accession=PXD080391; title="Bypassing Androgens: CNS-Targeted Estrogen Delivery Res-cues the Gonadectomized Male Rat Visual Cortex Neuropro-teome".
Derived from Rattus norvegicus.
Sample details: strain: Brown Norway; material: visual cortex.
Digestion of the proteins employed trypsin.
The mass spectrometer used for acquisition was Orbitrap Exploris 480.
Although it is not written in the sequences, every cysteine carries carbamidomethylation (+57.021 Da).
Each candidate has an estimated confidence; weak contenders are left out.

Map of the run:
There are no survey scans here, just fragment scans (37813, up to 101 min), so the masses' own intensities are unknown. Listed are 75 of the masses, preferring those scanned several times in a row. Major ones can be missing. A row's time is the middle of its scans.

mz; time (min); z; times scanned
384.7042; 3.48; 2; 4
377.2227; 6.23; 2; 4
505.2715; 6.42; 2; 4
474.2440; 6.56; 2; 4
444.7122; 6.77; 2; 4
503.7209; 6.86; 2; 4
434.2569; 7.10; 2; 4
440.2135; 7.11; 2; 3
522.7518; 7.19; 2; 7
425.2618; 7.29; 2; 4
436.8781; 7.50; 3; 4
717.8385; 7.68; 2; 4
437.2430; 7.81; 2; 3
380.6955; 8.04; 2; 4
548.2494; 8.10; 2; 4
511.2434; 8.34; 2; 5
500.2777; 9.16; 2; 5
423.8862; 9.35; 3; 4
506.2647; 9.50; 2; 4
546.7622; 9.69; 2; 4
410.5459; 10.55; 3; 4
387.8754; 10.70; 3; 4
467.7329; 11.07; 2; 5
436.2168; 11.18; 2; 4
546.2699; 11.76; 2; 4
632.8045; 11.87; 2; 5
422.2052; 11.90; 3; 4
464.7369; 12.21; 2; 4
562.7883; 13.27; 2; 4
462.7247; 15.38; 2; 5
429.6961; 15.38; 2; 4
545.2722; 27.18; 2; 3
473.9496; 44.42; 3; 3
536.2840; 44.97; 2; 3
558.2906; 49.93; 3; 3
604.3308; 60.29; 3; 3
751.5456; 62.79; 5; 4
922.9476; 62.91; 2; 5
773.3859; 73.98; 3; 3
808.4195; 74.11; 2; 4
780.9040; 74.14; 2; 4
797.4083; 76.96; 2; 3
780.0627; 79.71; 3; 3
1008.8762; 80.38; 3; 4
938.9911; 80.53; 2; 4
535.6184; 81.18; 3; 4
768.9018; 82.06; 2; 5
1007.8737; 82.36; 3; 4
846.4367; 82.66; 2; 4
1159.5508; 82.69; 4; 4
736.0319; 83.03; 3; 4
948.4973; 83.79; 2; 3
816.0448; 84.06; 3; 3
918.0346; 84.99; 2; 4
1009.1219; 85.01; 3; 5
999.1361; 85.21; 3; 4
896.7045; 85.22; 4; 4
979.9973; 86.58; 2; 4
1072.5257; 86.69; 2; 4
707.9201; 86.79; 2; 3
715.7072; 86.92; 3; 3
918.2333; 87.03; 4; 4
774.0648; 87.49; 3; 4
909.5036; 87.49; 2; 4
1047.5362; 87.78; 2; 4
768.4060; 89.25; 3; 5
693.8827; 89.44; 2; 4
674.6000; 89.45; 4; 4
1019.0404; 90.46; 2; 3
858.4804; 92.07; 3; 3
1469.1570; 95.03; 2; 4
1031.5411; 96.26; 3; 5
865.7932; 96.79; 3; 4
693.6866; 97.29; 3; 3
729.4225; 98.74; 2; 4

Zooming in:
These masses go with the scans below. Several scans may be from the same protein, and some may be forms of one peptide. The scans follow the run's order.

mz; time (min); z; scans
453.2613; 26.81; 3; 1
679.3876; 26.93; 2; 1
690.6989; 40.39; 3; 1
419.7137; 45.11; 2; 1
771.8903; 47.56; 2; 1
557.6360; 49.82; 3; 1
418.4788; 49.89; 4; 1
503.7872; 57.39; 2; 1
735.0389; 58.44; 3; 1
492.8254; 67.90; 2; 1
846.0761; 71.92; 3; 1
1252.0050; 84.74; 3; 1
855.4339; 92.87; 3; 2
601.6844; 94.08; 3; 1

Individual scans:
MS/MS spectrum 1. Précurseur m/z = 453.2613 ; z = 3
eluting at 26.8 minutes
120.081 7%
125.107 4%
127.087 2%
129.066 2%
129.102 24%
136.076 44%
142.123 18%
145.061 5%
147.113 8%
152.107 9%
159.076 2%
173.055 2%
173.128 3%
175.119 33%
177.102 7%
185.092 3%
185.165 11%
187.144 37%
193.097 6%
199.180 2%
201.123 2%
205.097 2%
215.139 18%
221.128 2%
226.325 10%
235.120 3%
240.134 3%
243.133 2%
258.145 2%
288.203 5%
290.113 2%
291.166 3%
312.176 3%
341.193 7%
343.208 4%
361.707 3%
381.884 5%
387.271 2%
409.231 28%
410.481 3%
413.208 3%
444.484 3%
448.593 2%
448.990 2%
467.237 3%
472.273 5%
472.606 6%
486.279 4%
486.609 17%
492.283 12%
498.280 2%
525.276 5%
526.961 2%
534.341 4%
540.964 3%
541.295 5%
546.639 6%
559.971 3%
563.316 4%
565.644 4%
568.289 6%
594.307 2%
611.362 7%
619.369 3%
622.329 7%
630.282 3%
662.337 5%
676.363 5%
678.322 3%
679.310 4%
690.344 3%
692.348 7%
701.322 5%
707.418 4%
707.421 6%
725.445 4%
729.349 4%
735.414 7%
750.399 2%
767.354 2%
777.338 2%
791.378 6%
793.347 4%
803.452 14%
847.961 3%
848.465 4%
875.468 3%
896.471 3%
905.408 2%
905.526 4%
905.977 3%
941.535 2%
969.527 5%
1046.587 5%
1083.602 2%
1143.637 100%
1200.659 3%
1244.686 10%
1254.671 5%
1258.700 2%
Plausible peptides:
1. LTPSRPSPLPHR, probability 0.99
From: KH domain-containing, RNA-binding, signal transduction-associated protein 1 (Khdrbs1, Q91V33)
Labelled peaks:
  175.12 y1
  187.14 a2
  215.14 b2
  312.18 y2
  341.19 PSR internal
  381.88 y10^3
  409.23 y3
  492.28 PSPLP internal
  525.28 PSRPS internal
  563.32 y10-18^2
  619.37 y5
  622.33 PSRPSP internal
  803.45 y7
  941.54 y8-18
  1143.64 y10
  1244.69 y11

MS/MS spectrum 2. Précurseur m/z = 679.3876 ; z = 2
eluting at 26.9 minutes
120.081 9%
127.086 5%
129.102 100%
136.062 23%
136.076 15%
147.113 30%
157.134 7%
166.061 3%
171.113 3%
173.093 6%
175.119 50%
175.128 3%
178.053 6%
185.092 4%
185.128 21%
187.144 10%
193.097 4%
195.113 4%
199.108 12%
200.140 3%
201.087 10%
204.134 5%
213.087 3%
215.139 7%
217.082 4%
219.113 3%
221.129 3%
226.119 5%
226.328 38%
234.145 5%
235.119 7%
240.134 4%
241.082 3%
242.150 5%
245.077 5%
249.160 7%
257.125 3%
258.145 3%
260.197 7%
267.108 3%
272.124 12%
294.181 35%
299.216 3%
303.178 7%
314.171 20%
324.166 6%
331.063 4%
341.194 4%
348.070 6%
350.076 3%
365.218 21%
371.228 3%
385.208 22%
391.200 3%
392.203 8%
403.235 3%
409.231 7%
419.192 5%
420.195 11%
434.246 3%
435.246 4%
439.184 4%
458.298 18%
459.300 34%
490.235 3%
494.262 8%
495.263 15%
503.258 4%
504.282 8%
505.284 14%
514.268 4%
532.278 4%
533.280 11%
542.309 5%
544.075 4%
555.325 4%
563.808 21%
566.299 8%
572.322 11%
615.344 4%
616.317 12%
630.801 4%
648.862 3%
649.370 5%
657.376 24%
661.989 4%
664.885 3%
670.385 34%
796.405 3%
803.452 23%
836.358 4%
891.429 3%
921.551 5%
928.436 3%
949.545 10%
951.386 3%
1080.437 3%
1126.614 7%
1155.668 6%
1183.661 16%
Same neutral mass as scan 1, at another charge and at about the same time. Shared peaks include that scan's b2, y1, y3 and y7.
Plausible peptides:
1. LTPSRPSPLPHR, probability 0.90
From: KH domain-containing, RNA-binding, signal transduction-associated protein 1 (Khdrbs1, Q91V33)
Labelled peaks:
  175.12 y1
  187.14 a2
  215.14 b2
  294.18 b3-18
  341.19 PSR internal
  392.20 y3-17
  409.23 y3
  505.28 y4-17
  555.33 b5
  563.81 y10-17^2
  572.32 y10^2
  670.39 prec-18^2
  803.45 y7
  921.55 a9
  949.55 b9
  1126.61 y10-17
  1155.67 a11
  1183.66 b11

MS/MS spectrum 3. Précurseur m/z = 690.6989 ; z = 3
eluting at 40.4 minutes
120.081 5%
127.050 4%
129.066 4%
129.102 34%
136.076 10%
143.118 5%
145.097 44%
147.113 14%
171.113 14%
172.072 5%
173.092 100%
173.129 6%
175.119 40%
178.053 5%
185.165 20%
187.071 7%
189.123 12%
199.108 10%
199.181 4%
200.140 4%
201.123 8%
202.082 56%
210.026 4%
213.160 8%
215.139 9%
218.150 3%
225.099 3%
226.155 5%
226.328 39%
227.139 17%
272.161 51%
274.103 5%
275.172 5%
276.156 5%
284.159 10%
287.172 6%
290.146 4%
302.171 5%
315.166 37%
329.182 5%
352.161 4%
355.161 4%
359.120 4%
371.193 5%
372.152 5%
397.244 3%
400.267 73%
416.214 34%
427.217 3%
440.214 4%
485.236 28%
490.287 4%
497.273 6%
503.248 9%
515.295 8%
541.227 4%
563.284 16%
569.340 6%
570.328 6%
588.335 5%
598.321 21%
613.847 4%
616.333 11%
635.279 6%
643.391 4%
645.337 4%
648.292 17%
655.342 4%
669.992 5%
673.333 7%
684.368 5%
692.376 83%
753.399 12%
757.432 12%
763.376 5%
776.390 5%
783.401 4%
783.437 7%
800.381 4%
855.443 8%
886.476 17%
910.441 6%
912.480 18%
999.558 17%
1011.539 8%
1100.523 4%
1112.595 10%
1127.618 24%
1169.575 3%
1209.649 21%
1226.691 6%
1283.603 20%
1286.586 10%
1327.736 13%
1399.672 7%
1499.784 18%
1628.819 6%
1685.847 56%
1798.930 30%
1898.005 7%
Plausible peptides:
1. TAVLGEGDTVQLENKDPKR, probability 0.99
From: Pirin (Pir, Q5M827)
Labelled peaks:
  145.10 a2
  173.09 b2
  175.12 y1
  272.16 b3
  274.10 GDT internal
  329.18 TVQ internal
  359.12 GEGD internal
  371.19 QLE internal
  400.27 y3
  485.24 QLEN internal
  515.30 y4
  613.85 y10^2
  643.39 y5
  757.43 y6
  886.48 y7
  999.56 y8
  1127.62 y9
  1209.65 y10-17
  1226.69 y10
  1327.74 y11
  1499.78 y13
  1628.82 y14
  1685.85 y15
  1798.93 y16
  1898.01 y17

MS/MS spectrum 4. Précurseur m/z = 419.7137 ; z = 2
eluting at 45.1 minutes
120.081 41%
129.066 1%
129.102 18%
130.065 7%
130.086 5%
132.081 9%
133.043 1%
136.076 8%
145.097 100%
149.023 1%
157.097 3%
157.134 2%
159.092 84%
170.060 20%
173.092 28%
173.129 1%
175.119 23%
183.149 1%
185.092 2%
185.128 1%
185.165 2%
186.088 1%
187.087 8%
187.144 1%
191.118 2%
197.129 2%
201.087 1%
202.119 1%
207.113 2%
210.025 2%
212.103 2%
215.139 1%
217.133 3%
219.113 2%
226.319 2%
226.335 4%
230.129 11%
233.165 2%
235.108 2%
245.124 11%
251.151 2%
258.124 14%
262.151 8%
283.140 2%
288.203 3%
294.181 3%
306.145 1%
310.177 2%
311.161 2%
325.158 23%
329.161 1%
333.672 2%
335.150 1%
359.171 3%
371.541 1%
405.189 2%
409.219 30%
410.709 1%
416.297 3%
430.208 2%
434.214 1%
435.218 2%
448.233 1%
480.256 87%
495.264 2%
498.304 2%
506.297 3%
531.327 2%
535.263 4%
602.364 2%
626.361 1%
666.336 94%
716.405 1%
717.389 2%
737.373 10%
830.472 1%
Plausible peptides:
1. TAWAFSR, probability 0.99
From: Lactoylglutathione lyase (Glo1, Q6P7Q4)
Labelled peaks:
  120.08 imm(F)
  145.10 a2
  159.09 imm(W)
  173.09 b2
  175.12 y1
  191.12 AF-28 internal
  207.11 FS-28 internal
  219.11 AF internal
  230.13 AW-28 internal
  235.11 FS internal
  245.12 y2-17
  258.12 AW internal
  262.15 y2
  306.15 AFS internal
  325.16 y5-17^2
  329.16 AWA internal
  333.67 y5^2
  359.17 b3
  405.19 WAF internal
  409.22 y3
  410.71 prec-18^2
  430.21 b4
  480.26 y4
  666.34 y5
  737.37 y6

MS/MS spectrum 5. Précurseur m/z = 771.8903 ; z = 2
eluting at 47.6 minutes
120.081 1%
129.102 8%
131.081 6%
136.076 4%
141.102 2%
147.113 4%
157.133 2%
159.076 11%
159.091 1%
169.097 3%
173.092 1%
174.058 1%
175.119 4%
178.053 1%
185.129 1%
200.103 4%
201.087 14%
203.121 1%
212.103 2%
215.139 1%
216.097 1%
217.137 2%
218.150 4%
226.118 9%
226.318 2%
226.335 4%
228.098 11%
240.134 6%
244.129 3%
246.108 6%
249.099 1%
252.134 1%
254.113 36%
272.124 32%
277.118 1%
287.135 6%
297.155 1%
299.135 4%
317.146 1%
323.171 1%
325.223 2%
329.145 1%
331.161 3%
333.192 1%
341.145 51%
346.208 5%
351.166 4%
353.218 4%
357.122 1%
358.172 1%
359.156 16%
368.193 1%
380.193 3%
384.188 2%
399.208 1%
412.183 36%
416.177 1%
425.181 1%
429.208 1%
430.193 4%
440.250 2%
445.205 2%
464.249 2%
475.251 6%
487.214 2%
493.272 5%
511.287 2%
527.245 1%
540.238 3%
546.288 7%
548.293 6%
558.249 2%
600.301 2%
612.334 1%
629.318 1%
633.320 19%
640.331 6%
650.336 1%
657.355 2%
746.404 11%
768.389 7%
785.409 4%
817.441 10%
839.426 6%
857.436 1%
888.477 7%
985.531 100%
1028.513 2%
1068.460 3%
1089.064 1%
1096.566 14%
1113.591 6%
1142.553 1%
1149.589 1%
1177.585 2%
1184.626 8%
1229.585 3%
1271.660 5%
Plausible peptides:
1. (ac)-ASASAQPAALSAEQAK, probability 0.99
From: Protein C10 (Grcc10, A6ILJ7)
Labelled peaks:
  129.10 y1-18
  131.08 SA-28 internal
  141.10 PA-28 internal
  147.11 y1
  157.13 AL-28 internal
  159.08 SA internal
  169.10 PA internal
  173.09 a2
  185.13 AL internal
  200.10 AQ internal
  201.09 b2
  218.15 y2
  226.12 QP internal
  228.10 SAS-18 internal
  240.13 PAA internal
  244.13 a3
  246.11 SAS internal
  254.11 b3-18
  272.12 b3
  287.14 SAQ internal
  297.16 AQP internal
  317.15 SASA internal
  329.15 AEQ internal
  331.16 a4
  341.15 b4-18
  346.21 y3
  353.22 PAAL internal
  358.17 ASAQ internal
  359.16 b4
  368.19 AQPA internal
  384.19 SAQP internal
  412.18 b5-18
  416.18 SAEQ internal
  430.19 b5
  440.25 PAALS internal
  475.25 y4
  493.27 y10^2
  511.29 PAALSA internal
  540.24 b6-18
  546.29 y5
  548.29 y11-18^2
  558.25 b6
  633.32 y6
  746.40 y7
  817.44 y8
  888.48 y9
  985.53 y10
  1096.57 y11-17
  1113.59 y11
  1184.63 y12
  1271.66 y13

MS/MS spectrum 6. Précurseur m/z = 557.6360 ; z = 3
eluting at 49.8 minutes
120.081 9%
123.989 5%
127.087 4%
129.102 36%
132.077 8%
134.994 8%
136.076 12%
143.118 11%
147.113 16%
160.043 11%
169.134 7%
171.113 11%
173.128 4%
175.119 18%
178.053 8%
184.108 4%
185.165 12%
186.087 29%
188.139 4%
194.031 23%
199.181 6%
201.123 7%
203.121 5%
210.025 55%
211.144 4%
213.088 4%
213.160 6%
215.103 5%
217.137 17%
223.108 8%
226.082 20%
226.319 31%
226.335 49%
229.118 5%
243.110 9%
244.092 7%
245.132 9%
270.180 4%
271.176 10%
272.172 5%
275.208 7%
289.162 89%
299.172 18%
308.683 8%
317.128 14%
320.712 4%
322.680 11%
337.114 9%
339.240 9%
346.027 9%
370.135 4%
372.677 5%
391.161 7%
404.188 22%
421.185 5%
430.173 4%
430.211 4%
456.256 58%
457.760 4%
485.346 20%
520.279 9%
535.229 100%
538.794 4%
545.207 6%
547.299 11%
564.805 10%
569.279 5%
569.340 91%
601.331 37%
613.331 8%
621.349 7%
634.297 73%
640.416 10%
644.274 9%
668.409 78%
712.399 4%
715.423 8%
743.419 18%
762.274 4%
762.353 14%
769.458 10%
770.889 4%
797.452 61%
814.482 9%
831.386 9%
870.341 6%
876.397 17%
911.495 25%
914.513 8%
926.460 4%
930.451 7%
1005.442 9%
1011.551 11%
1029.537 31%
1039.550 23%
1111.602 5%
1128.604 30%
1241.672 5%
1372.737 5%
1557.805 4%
Plausible peptides:
1. LGQMIVDYEHPLKK, probability 0.90
From: Nck-associated protein 1 (Nckap1, P55161)
Labelled peaks:
  129.10 y1-18
  136.08 imm(Y)
  143.12 a2
  147.11 y1
  171.11 b2
  271.18 a3
  275.21 y2
  299.17 b3
  430.21 b4
  457.76 y7^2
  485.35 y4
  564.81 y9^2
  621.35 y10^2
  770.89 y13-17^2
  914.51 y7
  1029.54 y8
  1128.60 y9
  1372.74 y11
  1557.81 y13

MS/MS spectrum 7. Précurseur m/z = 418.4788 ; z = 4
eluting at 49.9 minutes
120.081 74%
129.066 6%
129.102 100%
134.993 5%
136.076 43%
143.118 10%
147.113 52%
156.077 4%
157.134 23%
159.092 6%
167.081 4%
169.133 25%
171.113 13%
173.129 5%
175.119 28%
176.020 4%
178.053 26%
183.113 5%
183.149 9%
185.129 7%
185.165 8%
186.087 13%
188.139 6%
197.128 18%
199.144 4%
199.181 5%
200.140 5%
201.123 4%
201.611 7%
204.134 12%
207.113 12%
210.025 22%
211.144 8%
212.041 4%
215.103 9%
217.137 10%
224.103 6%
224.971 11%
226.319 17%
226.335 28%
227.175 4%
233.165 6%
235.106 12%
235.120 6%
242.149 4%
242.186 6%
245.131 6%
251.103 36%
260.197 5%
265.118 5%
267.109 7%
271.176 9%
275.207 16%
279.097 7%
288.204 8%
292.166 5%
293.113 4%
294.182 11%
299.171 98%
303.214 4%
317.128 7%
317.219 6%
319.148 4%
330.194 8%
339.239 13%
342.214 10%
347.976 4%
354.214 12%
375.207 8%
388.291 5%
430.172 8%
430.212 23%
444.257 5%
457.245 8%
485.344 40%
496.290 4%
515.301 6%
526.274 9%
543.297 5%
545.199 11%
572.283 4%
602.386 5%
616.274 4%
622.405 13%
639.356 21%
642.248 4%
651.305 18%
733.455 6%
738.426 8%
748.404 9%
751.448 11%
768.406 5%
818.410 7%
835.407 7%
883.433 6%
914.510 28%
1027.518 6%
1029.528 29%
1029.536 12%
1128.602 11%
The same neutral mass as scan 6, in a different charge state and at about the same time. Shared peaks include scan 6's b3, b4, y1, y2, y4, y7, y8 and y9.
Plausible peptides:
1. LGQMIVDYEHPLKK, probability 0.99
From: Nck-associated protein 1 (Nckap1, P55161)
Labelled peaks:
  129.10 y1-18
  136.08 imm(Y)
  143.12 a2
  147.11 y1
  171.11 b2
  271.18 a3
  275.21 y2
  299.17 b3
  317.13 GQM internal
  339.24 PLK internal
  388.29 y3
  430.17 YEH internal
  430.21 b4
  485.34 y4
  515.30 a5
  526.27 b5-17
  543.30 b5
  545.20 DYEH internal
  622.41 y5
  751.45 y6
  914.51 y7
  1029.54 y8
  1128.60 y9

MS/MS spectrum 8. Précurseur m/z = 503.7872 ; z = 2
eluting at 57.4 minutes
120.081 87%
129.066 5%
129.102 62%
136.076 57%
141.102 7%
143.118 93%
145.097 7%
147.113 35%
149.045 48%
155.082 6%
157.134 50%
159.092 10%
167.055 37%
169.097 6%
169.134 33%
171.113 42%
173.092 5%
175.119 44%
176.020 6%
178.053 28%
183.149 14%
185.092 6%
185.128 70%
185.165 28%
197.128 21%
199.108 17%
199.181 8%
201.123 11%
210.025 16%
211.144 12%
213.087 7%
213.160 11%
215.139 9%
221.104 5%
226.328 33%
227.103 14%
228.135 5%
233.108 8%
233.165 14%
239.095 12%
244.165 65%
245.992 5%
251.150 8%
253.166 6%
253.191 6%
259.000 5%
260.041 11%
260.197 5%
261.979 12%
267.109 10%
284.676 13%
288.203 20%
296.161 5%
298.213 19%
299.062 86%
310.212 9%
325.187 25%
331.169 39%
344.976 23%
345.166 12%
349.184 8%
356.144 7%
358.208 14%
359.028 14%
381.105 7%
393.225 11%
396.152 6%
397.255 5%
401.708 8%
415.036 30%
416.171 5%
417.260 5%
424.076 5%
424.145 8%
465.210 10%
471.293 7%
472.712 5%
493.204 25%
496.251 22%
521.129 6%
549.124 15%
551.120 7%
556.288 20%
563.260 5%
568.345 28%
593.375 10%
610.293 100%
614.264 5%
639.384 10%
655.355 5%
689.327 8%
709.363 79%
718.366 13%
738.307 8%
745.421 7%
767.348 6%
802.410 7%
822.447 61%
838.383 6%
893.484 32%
Plausible peptides:
1. LALVNFSSR, probability 0.99
From: Glutamyl-tRNA(Gln) amidotransferase subunit C, mitochondrial (Gatc, D3ZY68)
Labelled peaks:
  120.08 imm(F)
  157.13 a2
  175.12 y1
  185.13 b2
  298.21 b3
  331.17 y3-18
  349.18 y3
  496.25 y4
  610.29 y5
  709.36 y6
  745.42 b7
  822.45 y7
  893.48 y8

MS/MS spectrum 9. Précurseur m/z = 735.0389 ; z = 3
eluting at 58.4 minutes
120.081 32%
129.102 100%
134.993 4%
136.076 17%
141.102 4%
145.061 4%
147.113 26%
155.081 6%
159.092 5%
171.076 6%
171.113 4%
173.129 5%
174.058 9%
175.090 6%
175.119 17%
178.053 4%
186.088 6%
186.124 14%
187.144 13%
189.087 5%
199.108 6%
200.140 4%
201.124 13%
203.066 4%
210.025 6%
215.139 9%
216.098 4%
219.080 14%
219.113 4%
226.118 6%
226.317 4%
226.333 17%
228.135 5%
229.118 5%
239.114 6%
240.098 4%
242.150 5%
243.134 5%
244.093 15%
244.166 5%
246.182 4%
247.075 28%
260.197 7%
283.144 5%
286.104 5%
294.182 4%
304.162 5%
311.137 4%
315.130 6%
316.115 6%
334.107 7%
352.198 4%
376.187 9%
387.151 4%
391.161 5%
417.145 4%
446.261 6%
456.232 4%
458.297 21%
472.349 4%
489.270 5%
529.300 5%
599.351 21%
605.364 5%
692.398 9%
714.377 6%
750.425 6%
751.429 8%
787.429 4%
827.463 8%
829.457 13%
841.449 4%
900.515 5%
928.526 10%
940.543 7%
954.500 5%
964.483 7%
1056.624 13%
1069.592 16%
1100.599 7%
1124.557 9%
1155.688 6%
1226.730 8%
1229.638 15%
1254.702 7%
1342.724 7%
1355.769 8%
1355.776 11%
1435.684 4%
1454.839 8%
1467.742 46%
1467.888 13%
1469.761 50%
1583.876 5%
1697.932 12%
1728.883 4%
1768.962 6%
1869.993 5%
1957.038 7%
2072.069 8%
Plausible peptides:
1. MDSTANEVEAVKVHSFPTLK, probability 0.99
From: Protein disulfide-isomerase (P4hb, P04785)
Labelled peaks:
  120.08 imm(F)
  129.10 y1-18
  147.11 y1
  219.08 a2
  247.08 b2
  260.20 y2
  294.18 y5-18^2
  315.13 ANE internal
  334.11 b3
  417.15 b4-18
  458.30 y4
  605.36 y5
  692.40 y6
  829.46 y7
  928.53 y8
  1056.62 y9
  1155.69 y10
  1226.73 y11
  1355.77 y12
  1454.84 y13
  1583.88 y14
  1697.93 y15
  1768.96 y16
  1869.99 y17
  1957.04 y18
  2072.07 y19

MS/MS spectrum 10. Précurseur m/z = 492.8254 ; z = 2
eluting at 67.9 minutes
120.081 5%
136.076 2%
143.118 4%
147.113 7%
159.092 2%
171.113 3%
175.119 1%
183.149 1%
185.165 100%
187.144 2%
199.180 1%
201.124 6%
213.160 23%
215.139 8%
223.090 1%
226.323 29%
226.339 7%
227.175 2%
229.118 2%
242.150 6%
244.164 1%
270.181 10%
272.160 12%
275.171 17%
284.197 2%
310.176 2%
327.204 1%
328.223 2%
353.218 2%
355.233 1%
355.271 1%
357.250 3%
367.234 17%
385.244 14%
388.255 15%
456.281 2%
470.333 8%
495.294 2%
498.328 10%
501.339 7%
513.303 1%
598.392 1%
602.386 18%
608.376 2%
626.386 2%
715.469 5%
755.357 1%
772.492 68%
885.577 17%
Plausible peptides:
1. VLGLTLLQK, probability 0.99
From: Lactoylglutathione lyase (Glo1, Q6P7Q4)
Labelled peaks:
  143.12 LG-28 internal
  147.11 y1
  171.11 LG internal
  185.17 a2
  187.14 LT-28 internal
  199.18 LL-28 internal
  213.16 b2
  215.14 LT internal
  227.18 LL internal
  242.15 LQ internal
  270.18 b3
  272.16 GLT internal
  275.17 y2
  284.20 LGL internal
  328.22 LTL internal
  355.23 LLQ internal
  385.24 LGLT internal
  388.26 y3
  456.28 TLLQ internal
  501.34 y4
  602.39 y5
  715.47 y6
  772.49 y7
  885.58 y8

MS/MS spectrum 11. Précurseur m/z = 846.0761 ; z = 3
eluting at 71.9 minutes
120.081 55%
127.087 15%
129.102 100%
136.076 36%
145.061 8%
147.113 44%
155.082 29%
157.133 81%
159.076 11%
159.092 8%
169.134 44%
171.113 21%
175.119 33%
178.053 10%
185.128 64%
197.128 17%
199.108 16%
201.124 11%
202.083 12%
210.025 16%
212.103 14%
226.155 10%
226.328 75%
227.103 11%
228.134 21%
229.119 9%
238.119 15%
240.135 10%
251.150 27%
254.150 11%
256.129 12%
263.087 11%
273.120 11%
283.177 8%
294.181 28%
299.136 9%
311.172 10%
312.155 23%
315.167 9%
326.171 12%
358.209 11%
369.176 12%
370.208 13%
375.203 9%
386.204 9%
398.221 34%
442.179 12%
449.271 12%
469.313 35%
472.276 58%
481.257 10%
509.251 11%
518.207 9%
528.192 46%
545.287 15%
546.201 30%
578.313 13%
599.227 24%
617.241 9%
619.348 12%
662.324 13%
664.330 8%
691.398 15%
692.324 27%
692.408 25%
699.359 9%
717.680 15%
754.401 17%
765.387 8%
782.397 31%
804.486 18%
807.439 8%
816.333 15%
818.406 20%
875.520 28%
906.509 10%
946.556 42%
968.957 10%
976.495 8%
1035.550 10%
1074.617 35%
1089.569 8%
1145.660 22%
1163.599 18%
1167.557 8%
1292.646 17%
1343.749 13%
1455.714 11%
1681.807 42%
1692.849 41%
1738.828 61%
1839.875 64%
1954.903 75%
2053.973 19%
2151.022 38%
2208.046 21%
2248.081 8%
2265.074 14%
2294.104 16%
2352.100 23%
Plausible peptides: no peptide assigned

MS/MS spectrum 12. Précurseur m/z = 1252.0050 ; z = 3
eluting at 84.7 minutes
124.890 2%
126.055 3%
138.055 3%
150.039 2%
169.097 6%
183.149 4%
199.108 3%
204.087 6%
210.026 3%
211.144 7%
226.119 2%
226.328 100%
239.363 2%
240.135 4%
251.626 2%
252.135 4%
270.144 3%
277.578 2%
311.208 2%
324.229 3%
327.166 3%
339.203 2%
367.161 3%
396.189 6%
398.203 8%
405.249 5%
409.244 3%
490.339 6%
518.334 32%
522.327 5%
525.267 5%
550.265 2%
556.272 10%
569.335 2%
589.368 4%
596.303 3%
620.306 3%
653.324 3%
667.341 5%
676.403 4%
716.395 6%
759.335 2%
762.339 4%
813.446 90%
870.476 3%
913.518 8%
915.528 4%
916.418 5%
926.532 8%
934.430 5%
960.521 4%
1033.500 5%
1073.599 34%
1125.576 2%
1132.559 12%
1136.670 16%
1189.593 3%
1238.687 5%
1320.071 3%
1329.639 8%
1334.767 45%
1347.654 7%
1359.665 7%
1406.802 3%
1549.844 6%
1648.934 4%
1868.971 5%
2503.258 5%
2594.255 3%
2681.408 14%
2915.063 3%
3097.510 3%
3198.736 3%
Plausible peptides:
1. ASPATQPPPLLPPSNPGPDATVVGSAPTPLLPPSATAAAK, probability 0.90
From: KH domain-containing, RNA-binding, signal transduction-associated protein 1 (Khdrbs1, Q91V33)
Labelled peaks:
  169.10 PA internal
  183.15 PL-28 internal
  199.11 PT internal
  211.14 PL internal
  226.12 QP internal
  252.14 PGP internal
  270.14 PAT internal
  324.23 PLL internal
  327.17 b4
  367.16 PGPD internal
  396.19 PPSN internal
  398.20 PATQ internal
  405.25 PPPL internal
  409.24 PTPL internal
  518.33 PPPLL internal
  522.33 PTPLL internal
  525.27 PPSATA internal
  550.27 PPSNPG internal
  556.27 b6
  653.32 b7
  716.40 y8
  813.45 y9
  926.53 y10
  960.52 b10
  1073.60 b11
  1136.67 y12
  1334.77 y14
  1549.84 y17
  1648.93 y18
  2681.41 y29
  3198.74 y34

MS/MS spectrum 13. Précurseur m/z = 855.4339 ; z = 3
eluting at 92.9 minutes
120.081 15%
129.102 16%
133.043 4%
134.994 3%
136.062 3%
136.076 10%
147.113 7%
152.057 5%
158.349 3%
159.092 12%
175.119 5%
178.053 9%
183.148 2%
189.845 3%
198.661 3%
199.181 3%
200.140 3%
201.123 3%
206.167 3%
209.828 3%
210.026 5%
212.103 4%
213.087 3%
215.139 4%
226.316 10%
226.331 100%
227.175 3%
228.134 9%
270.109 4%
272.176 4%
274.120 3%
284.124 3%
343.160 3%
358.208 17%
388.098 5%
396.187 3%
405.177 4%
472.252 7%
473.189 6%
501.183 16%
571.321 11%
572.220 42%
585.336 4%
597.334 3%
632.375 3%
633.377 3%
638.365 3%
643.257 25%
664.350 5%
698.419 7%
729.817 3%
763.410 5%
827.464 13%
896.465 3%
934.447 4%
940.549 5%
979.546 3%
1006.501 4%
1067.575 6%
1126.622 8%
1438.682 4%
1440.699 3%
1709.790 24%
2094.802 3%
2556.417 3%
Plausible peptides:
1. M(ox)KGLAFVQDPDGYWIEILNPNK, probability 0.99
From: Lactoylglutathione lyase (Glo1, Q6P7Q4)
Labelled peaks:
  120.08 imm(F)
  129.10 y1-18
  136.08 imm(Y)
  147.11 y1
  159.09 imm(W)
  270.11 PDG internal
  343.16 VQD internal
  358.21 y3
  472.25 y4
  585.34 y5
  664.35 b6
  698.42 y6
  763.41 b7
  827.46 y7
  940.55 y8
  1006.50 b9
  1126.62 y9
  1438.68 b13

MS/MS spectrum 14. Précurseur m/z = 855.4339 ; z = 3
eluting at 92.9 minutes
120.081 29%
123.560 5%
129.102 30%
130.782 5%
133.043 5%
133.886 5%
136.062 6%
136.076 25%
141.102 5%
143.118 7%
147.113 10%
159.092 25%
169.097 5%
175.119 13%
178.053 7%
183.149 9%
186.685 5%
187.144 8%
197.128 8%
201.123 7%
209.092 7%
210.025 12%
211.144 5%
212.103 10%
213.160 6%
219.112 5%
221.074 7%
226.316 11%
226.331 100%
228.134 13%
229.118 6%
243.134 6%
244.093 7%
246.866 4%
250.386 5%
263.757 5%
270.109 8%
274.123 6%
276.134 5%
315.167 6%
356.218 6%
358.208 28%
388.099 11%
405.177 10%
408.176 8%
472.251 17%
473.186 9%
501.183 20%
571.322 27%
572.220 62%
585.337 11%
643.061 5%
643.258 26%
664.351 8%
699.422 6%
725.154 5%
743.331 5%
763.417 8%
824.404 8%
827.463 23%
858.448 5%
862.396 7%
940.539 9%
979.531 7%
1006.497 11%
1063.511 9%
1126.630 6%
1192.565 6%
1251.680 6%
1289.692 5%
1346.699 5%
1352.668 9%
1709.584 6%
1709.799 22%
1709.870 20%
The same precursor as scan 13 and at about the same time. Shared peaks include scan 13's b9, y1, y3, y4, y5, y7, y8 and y9.
Plausible peptides:
1. M(ox)KGLAFVQDPDGYWIEILNPNK, probability 0.99
From: Lactoylglutathione lyase (Glo1, Q6P7Q4)
Labelled peaks:
  120.08 imm(F)
  129.10 y1-18
  136.08 imm(Y)
  147.11 y1
  159.09 imm(W)
  270.11 PDG internal
  276.13 b2
  356.22 IEI internal
  358.21 y3
  472.25 y4
  585.34 y5
  664.35 b6
  699.42 b7-64
  763.42 b7
  827.46 y7
  940.54 y8
  1006.50 b9
  1126.63 y9
  1289.69 y10
  1346.70 y11

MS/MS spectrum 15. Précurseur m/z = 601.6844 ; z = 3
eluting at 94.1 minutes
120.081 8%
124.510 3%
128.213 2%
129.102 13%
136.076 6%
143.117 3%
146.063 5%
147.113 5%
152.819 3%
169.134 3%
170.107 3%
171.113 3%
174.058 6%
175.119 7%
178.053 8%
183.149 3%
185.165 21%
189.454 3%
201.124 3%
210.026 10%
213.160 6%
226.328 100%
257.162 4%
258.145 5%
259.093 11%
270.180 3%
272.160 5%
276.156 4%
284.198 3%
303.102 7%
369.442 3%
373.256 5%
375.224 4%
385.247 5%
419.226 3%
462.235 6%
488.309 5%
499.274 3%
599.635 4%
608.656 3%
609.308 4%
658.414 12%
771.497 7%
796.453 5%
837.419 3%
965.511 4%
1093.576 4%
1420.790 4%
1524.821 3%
Against scan 10, this peptide measures about 818.40 Da heavier. Shared peaks include that scan's b2, b3 and y1. Shifted by that mass: that scan's y2 to 1093.58 (y9 here), y5 to 1420.79 (y12 here).
Plausible peptides:
1. VLGLTLLQKLDFPSMK, probability 0.99
From: Lactoylglutathione lyase (Glo1, Q6P7Q4)
Labelled peaks:
  120.08 imm(F)
  129.10 y1-18
  147.11 y1
  185.17 a2
  213.16 b2
  270.18 b3
  462.24 y4
  609.31 y5
  837.42 y7
  965.51 y8
  1093.58 y9
  1420.79 y12

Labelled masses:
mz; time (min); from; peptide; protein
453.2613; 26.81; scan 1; LTPSRPSPLPHR; Khdrbs1
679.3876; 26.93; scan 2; LTPSRPSPLPHR; Khdrbs1
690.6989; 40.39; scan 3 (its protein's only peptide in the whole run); TAVLGEGDTVQLENKDPKR; Pir (rests on one peptide)
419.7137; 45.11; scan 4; TAWAFSR; Glo1
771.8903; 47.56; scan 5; (ac)-ASASAQPAALSAEQAK; Grcc10
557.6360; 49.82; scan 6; LGQMIVDYEHPLKK; Nckap1
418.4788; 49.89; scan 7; LGQMIVDYEHPLKK; Nckap1
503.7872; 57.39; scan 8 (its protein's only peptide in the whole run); LALVNFSSR; Gatc (rests on one peptide)
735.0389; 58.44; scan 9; MDSTANEVEAVKVHSFPTLK; P4hb
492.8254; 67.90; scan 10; VLGLTLLQK; Glo1
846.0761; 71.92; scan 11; unknown; -
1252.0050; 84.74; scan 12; ASPATQPPPLLPPSNPGPDATVVGSAPTPLLPPSATAAAK; Khdrbs1
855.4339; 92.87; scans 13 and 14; M(ox)KGLAFVQDPDGYWIEILNPNK; Glo1
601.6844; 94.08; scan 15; VLGLTLLQKLDFPSMK; Glo1

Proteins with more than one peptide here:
- Scans 1, 2 and 12: 2 peptides of KH domain-containing, RNA-binding, signal transduction-associated protein 1 (Khdrbs1, Q91V33). These scans cover residues 32-43 and 57-96 of its 443 residues.
- Scans 4, 10, 13, 14 and 15: 4 peptides of Lactoylglutathione lyase (Glo1, Q6P7Q4). These scans cover residues 52-67, 89-95 and 158-179 of its 184 residues.